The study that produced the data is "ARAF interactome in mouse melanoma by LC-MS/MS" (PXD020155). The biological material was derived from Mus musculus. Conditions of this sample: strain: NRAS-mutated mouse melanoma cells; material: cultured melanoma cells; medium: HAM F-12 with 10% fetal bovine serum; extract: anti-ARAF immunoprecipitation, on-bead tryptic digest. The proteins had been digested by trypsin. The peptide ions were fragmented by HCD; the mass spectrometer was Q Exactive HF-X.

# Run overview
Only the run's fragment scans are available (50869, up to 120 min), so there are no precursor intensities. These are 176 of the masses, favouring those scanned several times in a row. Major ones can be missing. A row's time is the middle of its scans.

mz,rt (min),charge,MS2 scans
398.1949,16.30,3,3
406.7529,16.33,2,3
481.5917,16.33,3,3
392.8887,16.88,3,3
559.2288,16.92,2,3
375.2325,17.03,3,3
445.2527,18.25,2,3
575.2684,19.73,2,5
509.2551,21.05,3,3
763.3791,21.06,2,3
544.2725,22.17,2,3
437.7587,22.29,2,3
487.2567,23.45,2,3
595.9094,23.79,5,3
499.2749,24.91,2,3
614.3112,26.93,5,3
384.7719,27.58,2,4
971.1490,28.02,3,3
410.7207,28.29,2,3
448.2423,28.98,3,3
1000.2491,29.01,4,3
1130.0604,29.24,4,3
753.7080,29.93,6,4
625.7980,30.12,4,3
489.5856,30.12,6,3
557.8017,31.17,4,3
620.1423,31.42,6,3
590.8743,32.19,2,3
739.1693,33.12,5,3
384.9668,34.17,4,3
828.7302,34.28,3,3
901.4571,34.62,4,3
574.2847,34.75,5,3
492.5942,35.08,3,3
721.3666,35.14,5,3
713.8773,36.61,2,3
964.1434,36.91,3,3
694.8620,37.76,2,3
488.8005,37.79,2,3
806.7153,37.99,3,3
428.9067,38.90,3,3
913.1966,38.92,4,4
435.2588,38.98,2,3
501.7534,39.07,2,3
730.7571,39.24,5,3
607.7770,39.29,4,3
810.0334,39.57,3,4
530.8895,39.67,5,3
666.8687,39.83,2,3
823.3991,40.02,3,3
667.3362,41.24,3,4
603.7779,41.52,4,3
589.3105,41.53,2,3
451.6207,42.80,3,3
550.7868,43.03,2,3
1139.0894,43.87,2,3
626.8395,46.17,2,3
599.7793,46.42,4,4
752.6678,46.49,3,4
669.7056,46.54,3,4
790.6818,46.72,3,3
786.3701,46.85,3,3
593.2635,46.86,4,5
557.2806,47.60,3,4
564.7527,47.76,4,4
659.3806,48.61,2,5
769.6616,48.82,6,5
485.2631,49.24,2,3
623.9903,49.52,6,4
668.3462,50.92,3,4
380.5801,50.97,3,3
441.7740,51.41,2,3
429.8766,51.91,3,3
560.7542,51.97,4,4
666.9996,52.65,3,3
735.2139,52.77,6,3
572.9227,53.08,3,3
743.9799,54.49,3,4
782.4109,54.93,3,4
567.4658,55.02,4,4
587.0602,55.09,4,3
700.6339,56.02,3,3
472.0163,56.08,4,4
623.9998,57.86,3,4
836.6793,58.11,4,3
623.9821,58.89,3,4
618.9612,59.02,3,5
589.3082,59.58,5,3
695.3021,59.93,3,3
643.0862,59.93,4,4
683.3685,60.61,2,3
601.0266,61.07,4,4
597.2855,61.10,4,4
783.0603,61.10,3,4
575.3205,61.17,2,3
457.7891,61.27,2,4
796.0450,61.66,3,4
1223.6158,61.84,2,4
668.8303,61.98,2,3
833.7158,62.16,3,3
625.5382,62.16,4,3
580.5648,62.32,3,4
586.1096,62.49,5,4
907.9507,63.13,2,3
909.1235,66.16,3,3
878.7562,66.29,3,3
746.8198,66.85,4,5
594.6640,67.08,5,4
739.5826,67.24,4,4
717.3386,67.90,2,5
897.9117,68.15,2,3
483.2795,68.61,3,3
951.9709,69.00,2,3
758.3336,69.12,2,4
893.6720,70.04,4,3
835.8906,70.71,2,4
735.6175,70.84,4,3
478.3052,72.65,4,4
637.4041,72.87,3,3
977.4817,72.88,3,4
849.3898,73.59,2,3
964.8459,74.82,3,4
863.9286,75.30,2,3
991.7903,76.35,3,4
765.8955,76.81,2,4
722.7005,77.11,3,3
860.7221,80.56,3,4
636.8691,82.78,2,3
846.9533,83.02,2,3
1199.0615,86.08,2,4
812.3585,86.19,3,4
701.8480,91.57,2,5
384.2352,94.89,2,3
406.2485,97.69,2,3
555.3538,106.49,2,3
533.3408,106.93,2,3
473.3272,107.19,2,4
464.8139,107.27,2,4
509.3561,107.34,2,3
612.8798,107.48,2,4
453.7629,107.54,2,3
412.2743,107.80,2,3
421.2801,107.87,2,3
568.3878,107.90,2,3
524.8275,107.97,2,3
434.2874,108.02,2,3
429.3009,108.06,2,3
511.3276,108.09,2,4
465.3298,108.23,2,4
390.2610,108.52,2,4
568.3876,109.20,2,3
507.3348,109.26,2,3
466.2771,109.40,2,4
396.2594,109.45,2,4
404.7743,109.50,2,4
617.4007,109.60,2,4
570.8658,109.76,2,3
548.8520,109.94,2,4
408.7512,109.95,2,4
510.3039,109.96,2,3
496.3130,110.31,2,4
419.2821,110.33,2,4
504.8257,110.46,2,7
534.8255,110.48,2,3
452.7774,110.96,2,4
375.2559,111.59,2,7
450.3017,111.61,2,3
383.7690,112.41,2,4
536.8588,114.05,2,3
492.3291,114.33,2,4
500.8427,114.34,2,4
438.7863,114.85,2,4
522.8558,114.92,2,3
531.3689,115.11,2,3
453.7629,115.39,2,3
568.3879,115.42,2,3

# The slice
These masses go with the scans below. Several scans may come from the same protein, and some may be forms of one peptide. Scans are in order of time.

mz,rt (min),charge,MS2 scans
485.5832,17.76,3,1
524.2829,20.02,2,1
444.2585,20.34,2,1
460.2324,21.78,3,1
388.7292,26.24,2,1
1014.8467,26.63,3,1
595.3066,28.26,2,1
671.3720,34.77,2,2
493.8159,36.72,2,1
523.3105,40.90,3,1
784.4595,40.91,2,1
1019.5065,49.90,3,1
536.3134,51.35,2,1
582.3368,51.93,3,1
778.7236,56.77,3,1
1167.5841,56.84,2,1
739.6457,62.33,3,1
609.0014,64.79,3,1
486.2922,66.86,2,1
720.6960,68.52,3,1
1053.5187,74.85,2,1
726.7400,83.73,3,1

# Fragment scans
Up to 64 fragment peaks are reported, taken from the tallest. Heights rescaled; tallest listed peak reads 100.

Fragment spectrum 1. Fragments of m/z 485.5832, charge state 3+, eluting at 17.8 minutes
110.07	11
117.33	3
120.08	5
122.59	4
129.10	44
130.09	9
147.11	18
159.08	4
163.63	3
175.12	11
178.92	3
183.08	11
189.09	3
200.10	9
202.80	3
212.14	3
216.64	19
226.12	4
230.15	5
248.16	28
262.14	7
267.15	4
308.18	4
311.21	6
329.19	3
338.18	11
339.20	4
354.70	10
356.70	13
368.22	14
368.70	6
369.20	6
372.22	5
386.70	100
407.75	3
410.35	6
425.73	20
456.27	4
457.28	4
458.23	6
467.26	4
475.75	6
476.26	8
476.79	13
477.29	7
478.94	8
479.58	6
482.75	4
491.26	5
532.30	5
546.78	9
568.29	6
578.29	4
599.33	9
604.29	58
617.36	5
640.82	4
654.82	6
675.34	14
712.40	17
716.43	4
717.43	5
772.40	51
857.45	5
Best hit: LRRPPDDGGQDTK - almost certain, 99%
Explained peaks:
110.07	11	?
117.33	3	?
120.08	5	?
122.59	4	?
129.10	44	y1-H2O
130.09	9	y1-NH3
147.11	18	y1
159.08	4	?
163.63	3	?
175.12	11	?
178.92	3	?
183.08	11	?
189.09	3	?
200.10	9	?
202.80	3	?
212.14	3	?
216.64	19	?
226.12	4	?
230.15	5	y2-H2O
248.16	28	y2
262.14	7	?
267.15	4	?
308.18	4	?
311.21	6	?
329.19	3	?
338.18	11	?
339.20	4	?
354.70	10	?
356.70	13	?
368.22	14	b6^2
368.70	6	?
369.20	6	?
372.22	5	?
386.70	100	?
407.75	3	?
410.35	6	?
425.73	20	b7^2
456.27	4	?
457.28	4	?
458.23	6	?
467.26	4	?
475.75	6	?
476.26	8	?
476.79	13	?
477.29	7	?
478.94	8	?
479.58	6	prec-H2O^3
482.75	4	?
491.26	5	?
532.30	5	?
546.78	9	b10^2
568.29	6	?
578.29	4	?
599.33	9	?
604.29	58	b11^2
617.36	5	?
640.82	4	?
654.82	6	b12^2
675.34	14	?
712.40	17	?
716.43	4	?
717.43	5	?
772.40	51	?
857.45	5	?

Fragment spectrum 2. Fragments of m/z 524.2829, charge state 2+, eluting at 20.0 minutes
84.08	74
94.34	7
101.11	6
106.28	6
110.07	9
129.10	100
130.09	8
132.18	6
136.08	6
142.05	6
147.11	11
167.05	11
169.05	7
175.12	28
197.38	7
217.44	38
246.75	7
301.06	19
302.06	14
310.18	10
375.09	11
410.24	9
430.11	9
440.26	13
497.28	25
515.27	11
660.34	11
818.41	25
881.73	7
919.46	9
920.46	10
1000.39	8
Best hit: KTSAYGPPAR - almost certain, 99%
Explained peaks:
84.08	74	immonium K-NH3
94.34	7	?
101.11	6	a1
106.28	6	?
110.07	9	?
129.10	100	?
130.09	8	?
132.18	6	?
136.08	6	immonium Y
142.05	6	?
147.11	11	?
167.05	11	?
169.05	7	?
175.12	28	y1
197.38	7	?
217.44	38	?
246.75	7	?
301.06	19	?
302.06	14	?
310.18	10	?
375.09	11	?
410.24	9	?
430.11	9	?
440.26	13	y4
497.28	25	y5
515.27	11	prec-H2O^2
660.34	11	y6
818.41	25	y8
881.73	7	?
919.46	9	y9
920.46	10	y9+i
1000.39	8	?

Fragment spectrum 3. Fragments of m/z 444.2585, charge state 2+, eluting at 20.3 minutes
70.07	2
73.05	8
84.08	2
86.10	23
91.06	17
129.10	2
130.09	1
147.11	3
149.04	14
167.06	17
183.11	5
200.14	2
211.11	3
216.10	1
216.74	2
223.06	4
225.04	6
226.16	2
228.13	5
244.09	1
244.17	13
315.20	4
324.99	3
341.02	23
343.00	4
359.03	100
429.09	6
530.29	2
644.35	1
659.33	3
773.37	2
Best hit: no reliable match

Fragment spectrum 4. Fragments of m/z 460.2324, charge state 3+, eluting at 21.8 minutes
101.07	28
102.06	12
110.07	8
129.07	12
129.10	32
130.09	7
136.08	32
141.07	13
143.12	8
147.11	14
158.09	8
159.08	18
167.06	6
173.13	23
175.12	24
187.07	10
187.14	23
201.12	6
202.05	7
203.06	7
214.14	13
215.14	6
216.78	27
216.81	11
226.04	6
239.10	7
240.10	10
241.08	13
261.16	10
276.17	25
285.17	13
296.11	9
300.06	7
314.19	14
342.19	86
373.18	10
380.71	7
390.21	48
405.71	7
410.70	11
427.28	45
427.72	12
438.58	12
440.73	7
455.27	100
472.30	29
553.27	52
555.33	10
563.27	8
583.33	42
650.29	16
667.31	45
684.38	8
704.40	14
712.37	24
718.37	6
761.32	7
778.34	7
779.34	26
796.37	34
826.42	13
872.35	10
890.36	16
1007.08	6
Best hit: RQGLQENYNTR - almost certain, 99%
Explained peaks:
101.07	28	immonium Q
102.06	12	immonium E
110.07	8	?
129.07	12	?
129.10	32	?
130.09	7	?
136.08	32	immonium Y
141.07	13	?
143.12	8	?
147.11	14	?
158.09	8	y1-NH3
159.08	18	?
167.06	6	?
173.13	23	?
175.12	24	y1
187.07	10	?
187.14	23	?
201.12	6	?
202.05	7	?
203.06	7	?
214.14	13	?
215.14	6	?
216.78	27	?
216.81	11	?
226.04	6	?
239.10	7	?
240.10	10	?
241.08	13	?
261.16	10	?
276.17	25	y2
285.17	13	b2
296.11	9	?
300.06	7	?
314.19	14	a3
342.19	86	b3
373.18	10	y3-NH3
380.71	7	?
390.21	48	y3
405.71	7	?
410.70	11	?
427.28	45	a4
427.72	12	?
438.58	12	?
440.73	7	?
455.27	100	b4
472.30	29	?
553.27	52	y4
555.33	10	a5
563.27	8	?
583.33	42	b5
650.29	16	y5-NH3
667.31	45	y5
684.38	8	a6
704.40	14	?
712.37	24	b6
718.37	6	?
761.32	7	?
778.34	7	?
779.34	26	y6-NH3
796.37	34	y6
826.42	13	b7
872.35	10	?
890.36	16	?
1007.08	6	?

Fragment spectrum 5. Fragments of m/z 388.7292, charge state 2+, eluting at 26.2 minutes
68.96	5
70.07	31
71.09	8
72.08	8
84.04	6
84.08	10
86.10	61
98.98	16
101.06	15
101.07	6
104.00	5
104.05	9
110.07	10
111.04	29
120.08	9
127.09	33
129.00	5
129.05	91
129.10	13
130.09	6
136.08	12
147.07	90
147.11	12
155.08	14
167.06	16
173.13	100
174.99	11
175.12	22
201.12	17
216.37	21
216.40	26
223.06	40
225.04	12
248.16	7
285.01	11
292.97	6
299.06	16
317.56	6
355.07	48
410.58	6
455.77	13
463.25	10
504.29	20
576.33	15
Best hit: SILSQTK - highly likely, 90%
Explained peaks:
68.96	5	?
70.07	31	?
71.09	8	?
72.08	8	?
84.04	6	immonium Q-NH3
84.08	10	immonium K-NH3
86.10	61	immonium L/I
98.98	16	?
101.06	15	?
101.07	6	immonium Q
104.00	5	?
104.05	9	?
110.07	10	?
111.04	29	?
120.08	9	?
127.09	33	?
129.00	5	?
129.05	91	?
129.10	13	y1-H2O
130.09	6	y1-NH3
136.08	12	?
147.07	90	?
147.11	12	y1
155.08	14	?
167.06	16	?
173.13	100	a2
174.99	11	?
175.12	22	?
201.12	17	b2
216.37	21	?
216.40	26	?
223.06	40	?
225.04	12	?
248.16	7	y2
285.01	11	?
292.97	6	?
299.06	16	?
317.56	6	?
355.07	48	?
410.58	6	?
455.77	13	?
463.25	10	y4
504.29	20	?
576.33	15	y5

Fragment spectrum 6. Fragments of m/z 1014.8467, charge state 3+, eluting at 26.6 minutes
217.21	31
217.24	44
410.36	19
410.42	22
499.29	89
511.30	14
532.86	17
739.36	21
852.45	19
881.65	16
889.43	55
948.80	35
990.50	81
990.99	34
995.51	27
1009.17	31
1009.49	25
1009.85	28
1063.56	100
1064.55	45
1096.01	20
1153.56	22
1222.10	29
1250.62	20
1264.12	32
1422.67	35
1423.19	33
Best hit: VVASSTGHLSDSSRGPPTKDPAHASTPPGTK - about even, 60%; alternatively none of these - about even, 40%
Explained peaks:
217.21	31	?
217.24	44	?
410.36	19	?
410.42	22	?
499.29	89	y5
511.30	14	?
532.86	17	?
739.36	21	b8
852.45	19	b9
881.65	16	?
889.43	55	?
948.80	35	y29^3
990.50	81	b20^2
990.99	34	?
995.51	27	?
1009.17	31	prec-NH3^3
1009.49	25	?
1009.85	28	?
1063.56	100	y11
1064.55	45	?
1096.01	20	?
1153.56	22	?
1222.10	29	b25^2
1250.62	20	?
1264.12	32	b26-NH3^2
1422.67	35	y29^2
1423.19	33	?

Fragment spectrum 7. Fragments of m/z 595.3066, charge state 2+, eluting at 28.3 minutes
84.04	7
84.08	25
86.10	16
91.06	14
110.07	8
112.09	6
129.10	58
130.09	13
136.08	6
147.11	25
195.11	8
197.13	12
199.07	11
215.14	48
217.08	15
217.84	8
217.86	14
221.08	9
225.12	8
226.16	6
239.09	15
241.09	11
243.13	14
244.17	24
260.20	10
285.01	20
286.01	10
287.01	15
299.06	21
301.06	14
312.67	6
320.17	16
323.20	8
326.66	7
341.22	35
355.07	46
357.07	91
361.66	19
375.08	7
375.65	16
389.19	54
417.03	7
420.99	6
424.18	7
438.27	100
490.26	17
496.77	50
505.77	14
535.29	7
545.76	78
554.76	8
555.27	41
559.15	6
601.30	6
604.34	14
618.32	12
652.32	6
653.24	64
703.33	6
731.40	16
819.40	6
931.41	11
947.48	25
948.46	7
Best hit: EISELQSQQK - almost certain, 99%
Explained peaks:
84.04	7	immonium E-H2O
84.08	25	immonium K-NH3
86.10	16	immonium L/I
91.06	14	?
110.07	8	?
112.09	6	?
129.10	58	y1-H2O
130.09	13	y1-NH3
136.08	6	?
147.11	25	y1
195.11	8	?
197.13	12	?
199.07	11	?
215.14	48	a2
217.08	15	?
217.84	8	?
217.86	14	?
221.08	9	?
225.12	8	b2-H2O
226.16	6	?
239.09	15	?
241.09	11	?
243.13	14	b2
244.17	24	?
260.20	10	?
285.01	20	?
286.01	10	?
287.01	15	?
299.06	21	?
301.06	14	?
312.67	6	?
320.17	16	?
323.20	8	?
326.66	7	?
341.22	35	?
355.07	46	?
357.07	91	?
361.66	19	?
375.08	7	?
375.65	16	?
389.19	54	?
417.03	7	?
420.99	6	?
424.18	7	?
438.27	100	?
490.26	17	y4
496.77	50	?
505.77	14	?
535.29	7	?
545.76	78	?
554.76	8	?
555.27	41	?
559.15	6	?
601.30	6	y5-NH3
604.34	14	?
618.32	12	y5
652.32	6	?
653.24	64	?
703.33	6	?
731.40	16	y6
819.40	6	?
931.41	11	?
947.48	25	y8
948.46	7	?

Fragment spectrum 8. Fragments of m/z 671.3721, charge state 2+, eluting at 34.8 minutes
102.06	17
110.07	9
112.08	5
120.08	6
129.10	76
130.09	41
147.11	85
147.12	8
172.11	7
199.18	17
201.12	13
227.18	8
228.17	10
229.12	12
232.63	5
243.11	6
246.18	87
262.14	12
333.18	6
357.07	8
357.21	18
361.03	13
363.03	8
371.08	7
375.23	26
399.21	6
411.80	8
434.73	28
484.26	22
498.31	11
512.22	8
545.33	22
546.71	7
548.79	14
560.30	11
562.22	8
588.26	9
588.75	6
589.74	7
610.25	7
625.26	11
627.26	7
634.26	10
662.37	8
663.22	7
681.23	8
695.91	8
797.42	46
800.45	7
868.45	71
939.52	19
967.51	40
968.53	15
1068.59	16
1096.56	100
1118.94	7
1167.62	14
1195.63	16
Best hit: LIRDSPDAVEVK - almost certain, 99%
Explained peaks:
102.06	17	immonium E
110.07	9	?
112.08	5	?
120.08	6	?
129.10	76	y1-H2O
130.09	41	y1-NH3
147.11	85	y1
147.12	8	?
172.11	7	?
199.18	17	a2
201.12	13	internal VE-CO
227.18	8	b2
228.17	10	y2-H2O
229.12	12	internal VE
232.63	5	?
243.11	6	?
246.18	87	y2
262.14	12	?
333.18	6	?
357.07	8	?
357.21	18	y3-H2O
361.03	13	?
363.03	8	?
371.08	7	?
375.23	26	y3
399.21	6	?
411.80	8	?
434.73	28	b8^2
484.26	22	b9^2
498.31	11	b4
512.22	8	?
545.33	22	y5
546.71	7	?
548.79	14	b10^2
560.30	11	?
562.22	8	?
588.26	9	?
588.75	6	?
589.74	7	?
610.25	7	?
625.26	11	?
627.26	7	?
634.26	10	?
662.37	8	prec-H2O^2
663.22	7	?
681.23	8	?
695.91	8	?
797.42	46	b7
800.45	7	?
868.45	71	b8
939.52	19	a9
967.51	40	b9
968.53	15	?
1068.59	16	?
1096.56	100	b10
1118.94	7	?
1167.62	14	?
1195.63	16	b11

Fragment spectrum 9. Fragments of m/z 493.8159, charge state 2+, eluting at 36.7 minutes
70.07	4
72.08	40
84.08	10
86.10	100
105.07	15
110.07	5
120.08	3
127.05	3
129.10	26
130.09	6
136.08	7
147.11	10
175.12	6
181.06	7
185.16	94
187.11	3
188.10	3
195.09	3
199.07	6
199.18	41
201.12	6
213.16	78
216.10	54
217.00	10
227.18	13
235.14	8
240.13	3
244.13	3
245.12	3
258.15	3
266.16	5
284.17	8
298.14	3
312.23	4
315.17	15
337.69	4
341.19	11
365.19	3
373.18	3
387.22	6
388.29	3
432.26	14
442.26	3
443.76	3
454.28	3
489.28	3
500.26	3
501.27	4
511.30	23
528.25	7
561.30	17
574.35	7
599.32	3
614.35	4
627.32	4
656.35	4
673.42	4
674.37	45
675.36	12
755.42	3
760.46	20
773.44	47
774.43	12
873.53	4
Best hit: ILSVADKIK - almost certain, 99%
Explained peaks:
70.07	4	?
72.08	40	immonium V
84.08	10	immonium K-NH3
86.10	100	immonium L/I
105.07	15	?
110.07	5	?
120.08	3	?
127.05	3	?
129.10	26	y1-H2O
130.09	6	y1-NH3
136.08	7	?
147.11	10	y1
175.12	6	?
181.06	7	?
185.16	94	?
187.11	3	?
188.10	3	?
195.09	3	?
199.07	6	?
199.18	41	a2
201.12	6	?
213.16	78	?
216.10	54	?
217.00	10	?
227.18	13	b2
235.14	8	?
240.13	3	internal SVA-H2O
244.13	3	?
245.12	3	?
258.15	3	internal SVA
266.16	5	?
284.17	8	?
298.14	3	?
312.23	4	?
315.17	15	internal ADK
337.69	4	?
341.19	11	?
365.19	3	?
373.18	3	?
387.22	6	?
388.29	3	y3
432.26	14	?
442.26	3	?
443.76	3	?
454.28	3	?
489.28	3	?
500.26	3	?
501.27	4	?
511.30	23	?
528.25	7	?
561.30	17	?
574.35	7	y5
599.32	3	?
614.35	4	?
627.32	4	?
656.35	4	?
673.42	4	y6
674.37	45	?
675.36	12	?
755.42	3	?
760.46	20	y7
773.44	47	?
774.43	12	?
873.53	4	y8
Likely co-fragmented peptide: VLVYGLGHK/2 at m/z 493.30, with 213.16 [b2], 284.17 [y2], 312.23 [b3], 341.19 [y3], 454.28 [y4], 511.30 [y5]

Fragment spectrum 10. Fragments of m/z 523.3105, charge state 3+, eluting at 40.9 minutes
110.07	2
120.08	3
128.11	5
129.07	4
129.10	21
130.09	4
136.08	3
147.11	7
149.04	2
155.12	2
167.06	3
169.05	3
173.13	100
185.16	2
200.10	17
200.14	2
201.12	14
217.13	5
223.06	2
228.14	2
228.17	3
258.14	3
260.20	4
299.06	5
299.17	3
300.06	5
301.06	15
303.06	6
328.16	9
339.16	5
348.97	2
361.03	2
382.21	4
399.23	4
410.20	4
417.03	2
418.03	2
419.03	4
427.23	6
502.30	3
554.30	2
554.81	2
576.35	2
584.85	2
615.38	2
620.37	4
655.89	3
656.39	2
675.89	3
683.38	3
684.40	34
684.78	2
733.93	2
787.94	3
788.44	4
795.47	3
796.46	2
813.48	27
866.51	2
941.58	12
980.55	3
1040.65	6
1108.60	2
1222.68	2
Best hit: TVGAAQVKPTLNQLK - almost certain, 99%
Explained peaks:
110.07	2	?
120.08	3	?
128.11	5	?
129.07	4	internal GA
129.10	21	y1-H2O
130.09	4	y1-NH3
136.08	3	?
147.11	7	y1
149.04	2	?
155.12	2	?
167.06	3	?
169.05	3	?
173.13	100	a2
185.16	2	?
200.10	17	internal AQ
200.14	2	?
201.12	14	b2
217.13	5	?
223.06	2	?
228.14	2	?
228.17	3	internal VK
258.14	3	b3
260.20	4	y2
299.06	5	?
299.17	3	internal AQV
300.06	5	?
301.06	15	?
303.06	6	?
328.16	9	internal GAAQ
339.16	5	?
348.97	2	?
361.03	2	?
382.21	4	b5-H2O
399.23	4	?
410.20	4	?
417.03	2	?
418.03	2	?
419.03	4	?
427.23	6	?
502.30	3	y4
554.30	2	?
554.81	2	?
576.35	2	y10-NH3^2
584.85	2	y10^2
615.38	2	y5
620.37	4	y11^2
655.89	3	y12^2
656.39	2	?
675.89	3	y13-NH3^2
683.38	3	?
684.40	34	y13^2
684.78	2	?
733.93	2	y14^2
787.94	3	?
788.44	4	?
795.47	3	y7-H2O
796.46	2	y7-NH3
813.48	27	y7
866.51	2	?
941.58	12	y8
980.55	3	?
1040.65	6	y9
1108.60	2	?
1222.68	2	?

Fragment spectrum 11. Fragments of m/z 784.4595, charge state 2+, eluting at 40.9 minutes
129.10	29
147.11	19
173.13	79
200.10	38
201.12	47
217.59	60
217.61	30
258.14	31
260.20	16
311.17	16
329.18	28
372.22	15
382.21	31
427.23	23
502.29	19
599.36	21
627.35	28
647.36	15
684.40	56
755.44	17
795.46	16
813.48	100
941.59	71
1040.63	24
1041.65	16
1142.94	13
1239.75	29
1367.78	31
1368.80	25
The same neutral mass as scan 10, in a different charge state and at about the same time. The peaks in common include that scan's b3, y1, y2, y4, y7, y8, y9 and y13^2.
Best hit: TVGAAQVKPTLNQLK - almost certain, 99%
Explained peaks:
129.10	29	y1-H2O
147.11	19	y1
173.13	79	a2
200.10	38	internal AQ
201.12	47	b2
217.59	60	?
217.61	30	?
258.14	31	b3
260.20	16	y2
311.17	16	b4-H2O
329.18	28	b4
372.22	15	?
382.21	31	b5-H2O
427.23	23	?
502.29	19	y4
599.36	21	?
627.35	28	b7
647.36	15	?
684.40	56	y13^2
755.44	17	b8
795.46	16	y7-H2O
813.48	100	y7
941.59	71	y8
1040.63	24	y9
1041.65	16	?
1142.94	13	?
1239.75	29	y11
1367.78	31	y13
1368.80	25	?

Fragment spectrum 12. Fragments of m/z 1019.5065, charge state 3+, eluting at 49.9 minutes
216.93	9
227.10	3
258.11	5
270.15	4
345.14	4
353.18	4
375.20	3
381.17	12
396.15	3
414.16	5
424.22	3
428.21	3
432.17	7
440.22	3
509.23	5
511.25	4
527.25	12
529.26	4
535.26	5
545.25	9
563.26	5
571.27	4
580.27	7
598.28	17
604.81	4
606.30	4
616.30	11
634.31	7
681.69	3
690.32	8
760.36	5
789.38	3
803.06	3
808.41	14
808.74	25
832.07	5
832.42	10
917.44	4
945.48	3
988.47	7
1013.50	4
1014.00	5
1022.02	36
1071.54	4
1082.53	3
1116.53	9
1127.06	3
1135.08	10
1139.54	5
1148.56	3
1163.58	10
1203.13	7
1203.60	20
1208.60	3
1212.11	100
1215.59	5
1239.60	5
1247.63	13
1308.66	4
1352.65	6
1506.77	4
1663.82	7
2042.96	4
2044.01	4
Best hit: SSTSSLAPGPEPGPQPTLHVQAQVNNSNNK - highly likely, 90%
Explained peaks:
216.93	9	?
227.10	3	internal PE
258.11	5	b3-H2O
270.15	4	?
345.14	4	b4-H2O
353.18	4	?
375.20	3	y3
381.17	12	internal PGPE
396.15	3	?
414.16	5	?
424.22	3	?
428.21	3	?
432.17	7	b5-H2O
440.22	3	?
509.23	5	?
511.25	4	?
527.25	12	?
529.26	4	?
535.26	5	?
545.25	9	b6-H2O
563.26	5	b6
571.27	4	?
580.27	7	?
598.28	17	?
604.81	4	?
606.30	4	a7
616.30	11	b7-H2O
634.31	7	b7
681.69	3	?
690.32	8	y6
760.36	5	?
789.38	3	y7
803.06	3	?
808.41	14	?
808.74	25	?
832.07	5	?
832.42	10	y15^2
917.44	4	y8
945.48	3	?
988.47	7	y9
1013.50	4	prec-H2O^3
1014.00	5	?
1022.02	36	y19^2
1071.54	4	?
1082.53	3	?
1116.53	9	y10
1127.06	3	?
1135.08	10	y21^2
1139.54	5	?
1148.56	3	?
1163.58	10	y22^2
1203.13	7	?
1203.60	20	y23-NH3^2
1208.60	3	?
1212.11	100	y23^2
1215.59	5	y11
1239.60	5	?
1247.63	13	y24^2
1308.66	4	?
1352.65	6	y12
1506.77	4	?
1663.82	7	y15
2042.96	4	?
2044.01	4	?

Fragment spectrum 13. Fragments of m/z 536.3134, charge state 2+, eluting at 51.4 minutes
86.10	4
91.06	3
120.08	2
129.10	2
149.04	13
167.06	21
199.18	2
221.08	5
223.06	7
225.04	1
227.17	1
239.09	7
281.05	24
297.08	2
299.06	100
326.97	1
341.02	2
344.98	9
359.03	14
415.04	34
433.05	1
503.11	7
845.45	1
Best hit: ILFSIVHDK - about even, 60%; alternatively none of these - about even, 40%
Explained peaks:
86.10	4	immonium L/I
91.06	3	?
120.08	2	immonium F
129.10	2	y1-H2O
149.04	13	?
167.06	21	?
199.18	2	a2
221.08	5	?
223.06	7	?
225.04	1	?
227.17	1	b2
239.09	7	?
281.05	24	?
297.08	2	?
299.06	100	?
326.97	1	?
341.02	2	?
344.98	9	?
359.03	14	?
415.04	34	?
433.05	1	?
503.11	7	?
845.45	1	y7

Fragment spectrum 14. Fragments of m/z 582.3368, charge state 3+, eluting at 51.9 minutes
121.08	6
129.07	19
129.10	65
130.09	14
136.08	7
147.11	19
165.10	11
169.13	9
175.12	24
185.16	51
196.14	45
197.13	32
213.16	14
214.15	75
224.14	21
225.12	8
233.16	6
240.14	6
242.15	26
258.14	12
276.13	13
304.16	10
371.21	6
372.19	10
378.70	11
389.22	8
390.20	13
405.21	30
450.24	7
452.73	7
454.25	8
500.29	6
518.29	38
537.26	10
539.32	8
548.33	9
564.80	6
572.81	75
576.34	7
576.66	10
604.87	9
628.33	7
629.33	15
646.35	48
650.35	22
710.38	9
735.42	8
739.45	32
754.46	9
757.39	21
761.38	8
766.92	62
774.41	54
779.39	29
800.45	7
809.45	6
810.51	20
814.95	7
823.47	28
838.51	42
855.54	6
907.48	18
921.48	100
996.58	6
Best hit: VILREQVKELFNEK - almost certain, 99%
Explained peaks:
121.08	6	?
129.07	19	?
129.10	65	y1-H2O
130.09	14	y1-NH3
136.08	7	?
147.11	19	y1
165.10	11	?
169.13	9	?
175.12	24	?
185.16	51	a2
196.14	45	?
197.13	32	?
213.16	14	b2
214.15	75	?
224.14	21	?
225.12	8	?
233.16	6	b4-NH3^2
240.14	6	?
242.15	26	?
258.14	12	y2-H2O
276.13	13	?
304.16	10	?
371.21	6	?
372.19	10	y3-H2O
378.70	11	?
389.22	8	?
390.20	13	y3
405.21	30	?
450.24	7	?
452.73	7	?
454.25	8	y7^2
500.29	6	?
518.29	38	?
537.26	10	y4
539.32	8	b9-H2O^2
548.33	9	b9^2
564.80	6	?
572.81	75	?
576.34	7	prec-H2O^3
576.66	10	prec-NH3^3
604.87	9	b10^2
628.33	7	?
629.33	15	?
646.35	48	?
650.35	22	y5
710.38	9	y11^2
735.42	8	b12^2
739.45	32	b6
754.46	9	?
757.39	21	?
761.38	8	y6-H2O
766.92	62	y12^2
774.41	54	?
779.39	29	y6
800.45	7	?
809.45	6	?
810.51	20	?
814.95	7	y13-NH3^2
823.47	28	y13^2
838.51	42	b7
855.54	6	?
907.48	18	y7
921.48	100	?
996.58	6	?
Likely co-fragmented peptide: QIFQQLTER/2 at m/z 581.81, with 175.12 [y1], 242.15 [b2], 304.16 [y2], 389.22 [b3], 405.21 [y3], 518.29 [y4], 646.35 [y5], 774.41 [y6], 921.48 [y7]

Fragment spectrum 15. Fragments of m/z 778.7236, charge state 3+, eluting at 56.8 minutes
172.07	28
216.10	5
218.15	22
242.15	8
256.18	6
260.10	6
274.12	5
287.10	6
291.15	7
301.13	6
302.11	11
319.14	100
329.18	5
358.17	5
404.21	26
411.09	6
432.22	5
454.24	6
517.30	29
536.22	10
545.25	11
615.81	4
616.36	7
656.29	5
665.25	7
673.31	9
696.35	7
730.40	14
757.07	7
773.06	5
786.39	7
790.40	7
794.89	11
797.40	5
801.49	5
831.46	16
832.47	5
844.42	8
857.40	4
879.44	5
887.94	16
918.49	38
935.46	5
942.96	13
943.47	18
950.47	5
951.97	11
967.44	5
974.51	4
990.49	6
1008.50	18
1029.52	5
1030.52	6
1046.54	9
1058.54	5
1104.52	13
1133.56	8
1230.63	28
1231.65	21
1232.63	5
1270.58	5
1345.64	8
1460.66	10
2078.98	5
Best hit: NGFIQSVKDDPSQSTNVLGEAK - more likely than not, 75%; alternatively none of these - less likely, 25%
Explained peaks:
172.07	28	b2
216.10	5	?
218.15	22	y2
242.15	8	internal IQ
256.18	6	?
260.10	6	?
274.12	5	?
287.10	6	?
291.15	7	a3
301.13	6	b3-H2O
302.11	11	b3-NH3
319.14	100	b3
329.18	5	y3-H2O
358.17	5	?
404.21	26	y4
411.09	6	?
432.22	5	b4
454.24	6	?
517.30	29	y5
536.22	10	?
545.25	11	?
615.81	4	y12^2
616.36	7	y6
656.29	5	?
665.25	7	?
673.31	9	?
696.35	7	?
730.40	14	y7
757.07	7	?
773.06	5	prec-NH3^3
786.39	7	y15-NH3^2
790.40	7	?
794.89	11	y15^2
797.40	5	?
801.49	5	?
831.46	16	y8
832.47	5	?
844.42	8	y16^2
857.40	4	?
879.44	5	y17-NH3^2
887.94	16	y17^2
918.49	38	y9
935.46	5	?
942.96	13	y18-H2O^2
943.47	18	y18-NH3^2
950.47	5	?
951.97	11	y18^2
967.44	5	?
974.51	4	?
990.49	6	?
1008.50	18	y19^2
1029.52	5	y10-NH3
1030.52	6	y10-NH3+i
1046.54	9	y10
1058.54	5	?
1104.52	13	b10
1133.56	8	y11
1230.63	28	y12
1231.65	21	?
1232.63	5	?
1270.58	5	b12-H2O
1345.64	8	y13
1460.66	10	y14
2078.98	5	?

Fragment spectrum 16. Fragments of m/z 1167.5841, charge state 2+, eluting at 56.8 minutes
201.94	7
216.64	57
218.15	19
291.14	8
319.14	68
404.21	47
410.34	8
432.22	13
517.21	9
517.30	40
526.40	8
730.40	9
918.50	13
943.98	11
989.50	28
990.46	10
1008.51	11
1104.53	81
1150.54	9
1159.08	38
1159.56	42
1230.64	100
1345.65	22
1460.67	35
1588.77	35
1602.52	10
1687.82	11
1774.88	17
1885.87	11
Best hit: NGFIQSVKDDPSQSTNVLGEAK - more likely than not, 75%; alternatively none of these - less likely, 25%
Explained peaks:
201.94	7	?
216.64	57	?
218.15	19	y2
291.14	8	a3
319.14	68	b3
404.21	47	y4
410.34	8	?
432.22	13	b4
517.21	9	?
517.30	40	y5
526.40	8	?
730.40	9	y7
918.50	13	y9
943.98	11	?
989.50	28	b9
990.46	10	?
1008.51	11	y19^2
1104.53	81	b10
1150.54	9	?
1159.08	38	prec-NH3^2
1159.56	42	?
1230.64	100	y12
1345.65	22	y13
1460.67	35	y14
1588.77	35	y15
1602.52	10	?
1687.82	11	y16
1774.88	17	y17
1885.87	11	?

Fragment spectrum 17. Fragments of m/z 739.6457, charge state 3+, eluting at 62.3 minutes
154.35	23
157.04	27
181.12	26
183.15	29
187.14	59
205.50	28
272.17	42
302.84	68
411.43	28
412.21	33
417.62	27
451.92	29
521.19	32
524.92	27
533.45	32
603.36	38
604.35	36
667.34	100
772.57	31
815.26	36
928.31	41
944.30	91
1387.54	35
Best hit: unknown

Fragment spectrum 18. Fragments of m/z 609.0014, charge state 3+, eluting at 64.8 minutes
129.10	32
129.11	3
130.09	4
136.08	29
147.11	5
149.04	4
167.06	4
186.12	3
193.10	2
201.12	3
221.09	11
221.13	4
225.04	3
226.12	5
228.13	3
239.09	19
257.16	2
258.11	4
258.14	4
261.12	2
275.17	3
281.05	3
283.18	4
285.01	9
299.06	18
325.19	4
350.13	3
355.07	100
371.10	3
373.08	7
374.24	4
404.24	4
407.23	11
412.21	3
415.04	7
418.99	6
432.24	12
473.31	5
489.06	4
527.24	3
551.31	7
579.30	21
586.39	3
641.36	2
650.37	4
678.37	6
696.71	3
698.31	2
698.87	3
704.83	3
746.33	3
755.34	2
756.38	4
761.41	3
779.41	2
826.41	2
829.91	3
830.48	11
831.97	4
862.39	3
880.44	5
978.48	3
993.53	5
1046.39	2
Best hit: YGEALGIKYPVQVPYK - highly likely, 90%
Explained peaks:
129.10	32	y1-H2O
129.11	3	?
130.09	4	y1-NH3
136.08	29	immonium Y
147.11	5	y1
149.04	4	?
167.06	4	?
186.12	3	?
193.10	2	a2
201.12	3	?
221.09	11	?
221.13	4	?
225.04	3	?
226.12	5	?
228.13	3	?
239.09	19	?
257.16	2	?
258.11	4	?
258.14	4	?
261.12	2	?
275.17	3	?
281.05	3	?
283.18	4	?
285.01	9	?
299.06	18	?
325.19	4	?
350.13	3	b3
355.07	100	?
371.10	3	?
373.08	7	?
374.24	4	?
404.24	4	?
407.23	11	y3
412.21	3	?
415.04	7	?
418.99	6	?
432.24	12	?
473.31	5	?
489.06	4	?
527.24	3	?
551.31	7	?
579.30	21	?
586.39	3	?
641.36	2	?
650.37	4	?
678.37	6	?
696.71	3	?
698.31	2	?
698.87	3	?
704.83	3	?
746.33	3	?
755.34	2	?
756.38	4	?
761.41	3	?
779.41	2	?
826.41	2	?
829.91	3	?
830.48	11	y7
831.97	4	?
862.39	3	?
880.44	5	?
978.48	3	b9-NH3
993.53	5	y8
1046.39	2	?

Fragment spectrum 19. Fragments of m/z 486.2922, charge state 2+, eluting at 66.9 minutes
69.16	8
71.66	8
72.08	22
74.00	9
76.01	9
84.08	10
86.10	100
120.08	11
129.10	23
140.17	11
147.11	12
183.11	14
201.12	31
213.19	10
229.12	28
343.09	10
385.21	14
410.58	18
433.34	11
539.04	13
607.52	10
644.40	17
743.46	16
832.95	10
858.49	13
Best hit: IDVGDVILK - almost certain, 99%
Explained peaks:
69.16	8	?
71.66	8	?
72.08	22	immonium V
74.00	9	?
76.01	9	?
84.08	10	immonium K-NH3
86.10	100	immonium L/I
120.08	11	?
129.10	23	y1-H2O
140.17	11	?
147.11	12	y1
183.11	14	?
201.12	31	a2
213.19	10	?
229.12	28	b2
343.09	10	?
385.21	14	b4
410.58	18	?
433.34	11	?
539.04	13	?
607.52	10	?
644.40	17	y6
743.46	16	y7
832.95	10	?
858.49	13	y8

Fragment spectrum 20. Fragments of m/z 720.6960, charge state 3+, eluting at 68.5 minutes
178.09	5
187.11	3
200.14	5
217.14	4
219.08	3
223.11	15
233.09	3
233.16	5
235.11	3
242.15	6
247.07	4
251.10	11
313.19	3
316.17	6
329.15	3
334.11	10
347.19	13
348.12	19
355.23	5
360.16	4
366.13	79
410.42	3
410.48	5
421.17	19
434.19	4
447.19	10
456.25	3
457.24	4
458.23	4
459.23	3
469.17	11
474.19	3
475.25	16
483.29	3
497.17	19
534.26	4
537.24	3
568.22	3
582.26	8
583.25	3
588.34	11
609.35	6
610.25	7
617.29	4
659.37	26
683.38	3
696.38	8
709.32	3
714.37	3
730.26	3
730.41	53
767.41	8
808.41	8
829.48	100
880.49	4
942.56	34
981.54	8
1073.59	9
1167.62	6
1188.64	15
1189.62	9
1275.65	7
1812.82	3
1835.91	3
Best hit: FSVVSTQDEWTLASPHSLR - highly likely, 90%
Explained peaks:
178.09	5	?
187.11	3	?
200.14	5	?
217.14	4	?
219.08	3	?
223.11	15	?
233.09	3	?
233.16	5	?
235.11	3	b2
242.15	6	?
247.07	4	?
251.10	11	?
313.19	3	?
316.17	6	b3-H2O
329.15	3	?
334.11	10	?
347.19	13	?
348.12	19	?
355.23	5	?
360.16	4	?
366.13	79	?
410.42	3	?
410.48	5	?
421.17	19	?
434.19	4	?
447.19	10	?
456.25	3	?
457.24	4	?
458.23	4	?
459.23	3	?
469.17	11	?
474.19	3	?
475.25	16	?
483.29	3	?
497.17	19	?
534.26	4	?
537.24	3	?
568.22	3	?
582.26	8	?
583.25	3	?
588.34	11	?
609.35	6	y5
610.25	7	?
617.29	4	?
659.37	26	?
683.38	3	?
696.38	8	y6
709.32	3	?
714.37	3	?
730.26	3	?
730.41	53	?
767.41	8	y7
808.41	8	?
829.48	100	?
880.49	4	y8
942.56	34	?
981.54	8	y9
1073.59	9	?
1167.62	6	y10
1188.64	15	?
1189.62	9	?
1275.65	7	?
1812.82	3	?
1835.91	3	?
Likely co-fragmented peptide: YSDMIVAAIQAEK/2 at m/z 719.87, with 251.10 [b2], 347.19 [y3], 366.13 [b3], 475.25 [y4], 497.17 [b4], 610.25 [b5], 659.37 [y6], 709.32 [b6], 730.41 [y7], 829.48 [y8], 942.56 [y9]

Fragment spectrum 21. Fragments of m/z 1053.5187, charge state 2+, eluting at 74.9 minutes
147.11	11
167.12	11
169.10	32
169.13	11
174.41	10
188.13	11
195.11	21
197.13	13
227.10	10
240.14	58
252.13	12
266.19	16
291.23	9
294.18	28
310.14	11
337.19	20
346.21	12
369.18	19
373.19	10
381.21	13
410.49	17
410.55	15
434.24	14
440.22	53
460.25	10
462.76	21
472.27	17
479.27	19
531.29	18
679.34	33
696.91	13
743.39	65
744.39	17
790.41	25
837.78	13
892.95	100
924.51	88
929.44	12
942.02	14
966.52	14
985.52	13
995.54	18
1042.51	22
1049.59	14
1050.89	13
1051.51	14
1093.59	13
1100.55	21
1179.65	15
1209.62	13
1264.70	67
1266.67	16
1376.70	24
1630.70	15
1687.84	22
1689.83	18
Best hit: YSAPPDVYLDEIPSSPEVK - highly likely, 90%
Explained peaks:
147.11	11	y1
167.12	11	?
169.10	32	?
169.13	11	?
174.41	10	?
188.13	11	?
195.11	21	?
197.13	13	?
227.10	10	?
240.14	58	?
252.13	12	?
266.19	16	?
291.23	9	?
294.18	28	?
310.14	11	internal PPD
337.19	20	?
346.21	12	?
369.18	19	internal PSSP
373.19	10	?
381.21	13	?
410.49	17	?
410.55	15	?
434.24	14	?
440.22	53	?
460.25	10	?
462.76	21	?
472.27	17	y4
479.27	19	?
531.29	18	?
679.34	33	?
696.91	13	?
743.39	65	y7
744.39	17	?
790.41	25	?
837.78	13	?
892.95	100	y16^2
924.51	88	?
929.44	12	?
942.02	14	?
966.52	14	?
985.52	13	y9
995.54	18	?
1042.51	22	?
1049.59	14	?
1050.89	13	?
1051.51	14	?
1093.59	13	?
1100.55	21	y10
1179.65	15	?
1209.62	13	?
1264.70	67	?
1266.67	16	?
1376.70	24	y12
1630.70	15	?
1687.84	22	y15
1689.83	18	?

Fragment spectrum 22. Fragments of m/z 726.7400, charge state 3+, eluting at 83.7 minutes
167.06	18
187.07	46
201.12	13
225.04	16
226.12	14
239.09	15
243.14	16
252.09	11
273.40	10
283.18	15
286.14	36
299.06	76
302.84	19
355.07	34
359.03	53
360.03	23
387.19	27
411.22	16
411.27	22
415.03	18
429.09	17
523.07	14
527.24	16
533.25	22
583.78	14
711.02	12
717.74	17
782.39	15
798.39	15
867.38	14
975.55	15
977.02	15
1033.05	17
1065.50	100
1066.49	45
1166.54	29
Best hit: no peptide assigned

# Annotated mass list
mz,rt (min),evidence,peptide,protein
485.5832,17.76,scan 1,LRRPPDDGGQDTK,Gtf2ird1
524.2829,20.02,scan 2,KTSAYGPPAR,Wbp11
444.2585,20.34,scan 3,unassigned,-
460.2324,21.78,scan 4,RQGLQENYNTR,Gtf2ird1
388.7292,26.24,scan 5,SILSQTK,Ptpn13
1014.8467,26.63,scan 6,VVASSTGHLSDSSRGPPTKDPAHASTPPGTK (uncertain),"a variant or close relative of Wnk2, if the peptide is right"
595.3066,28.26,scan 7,EISELQSQQK,Wnk2
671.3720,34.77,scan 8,LIRDSPDAVEVK,Gtf2ird1
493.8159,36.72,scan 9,ILSVADKIK,Gtf2ird1
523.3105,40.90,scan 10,TVGAAQVKPTLNQLK,Wnk2
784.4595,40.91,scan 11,TVGAAQVKPTLNQLK,Wnk2
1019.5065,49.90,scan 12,SSTSSLAPGPEPGPQPTLHVQAQVNNSNNK,Wnk2
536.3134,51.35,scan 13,ILFSIVHDK (uncertain),"Gtf2ird1, if the peptide is right"
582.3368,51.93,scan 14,VILREQVKELFNEK,Gtf2ird1
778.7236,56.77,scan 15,NGFIQSVKDDPSQSTNVLGEAK (uncertain),-
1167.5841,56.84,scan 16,NGFIQSVKDDPSQSTNVLGEAK (uncertain),-
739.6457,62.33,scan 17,unassigned,-
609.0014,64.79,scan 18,YGEALGIKYPVQVPYK,Gtf2ird1
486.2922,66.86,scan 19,IDVGDVILK,Ptpn13
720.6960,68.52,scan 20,FSVVSTQDEWTLASPHSLR,Wnk2
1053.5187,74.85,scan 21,YSAPPDVYLDEIPSSPEVK,Wnk2
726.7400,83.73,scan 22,unassigned,-

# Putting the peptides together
- Scans 1, 4, 8, 9, 14 and 18: 6 peptides of General transcription factor II-I repeat domain-containing protein 1 (Gtf2ird1, Q9JI57). These scans cover residues 200-212, 670-680, 702-717, 751-759, 812-825 and 842-853 of its 1104 residues. Scan 13 may belong here too.
- Scans 5 and 19: 2 peptides of Tyrosine-protein phosphatase non-receptor type 13 (Ptpn13, Q64512). These scans cover residues 550-556 and 1538-1546 of its 2453 residues.
- Scans 7, 10, 11, 12, 20 and 21: 5 peptides of Serine/threonine-protein kinase WNK2 (Wnk2, Q3UH66). These scans cover residues 1693-1730, 1852-1861, 2026-2055 and 2074-2088 of its 2149 residues. Scan 6 may belong here too.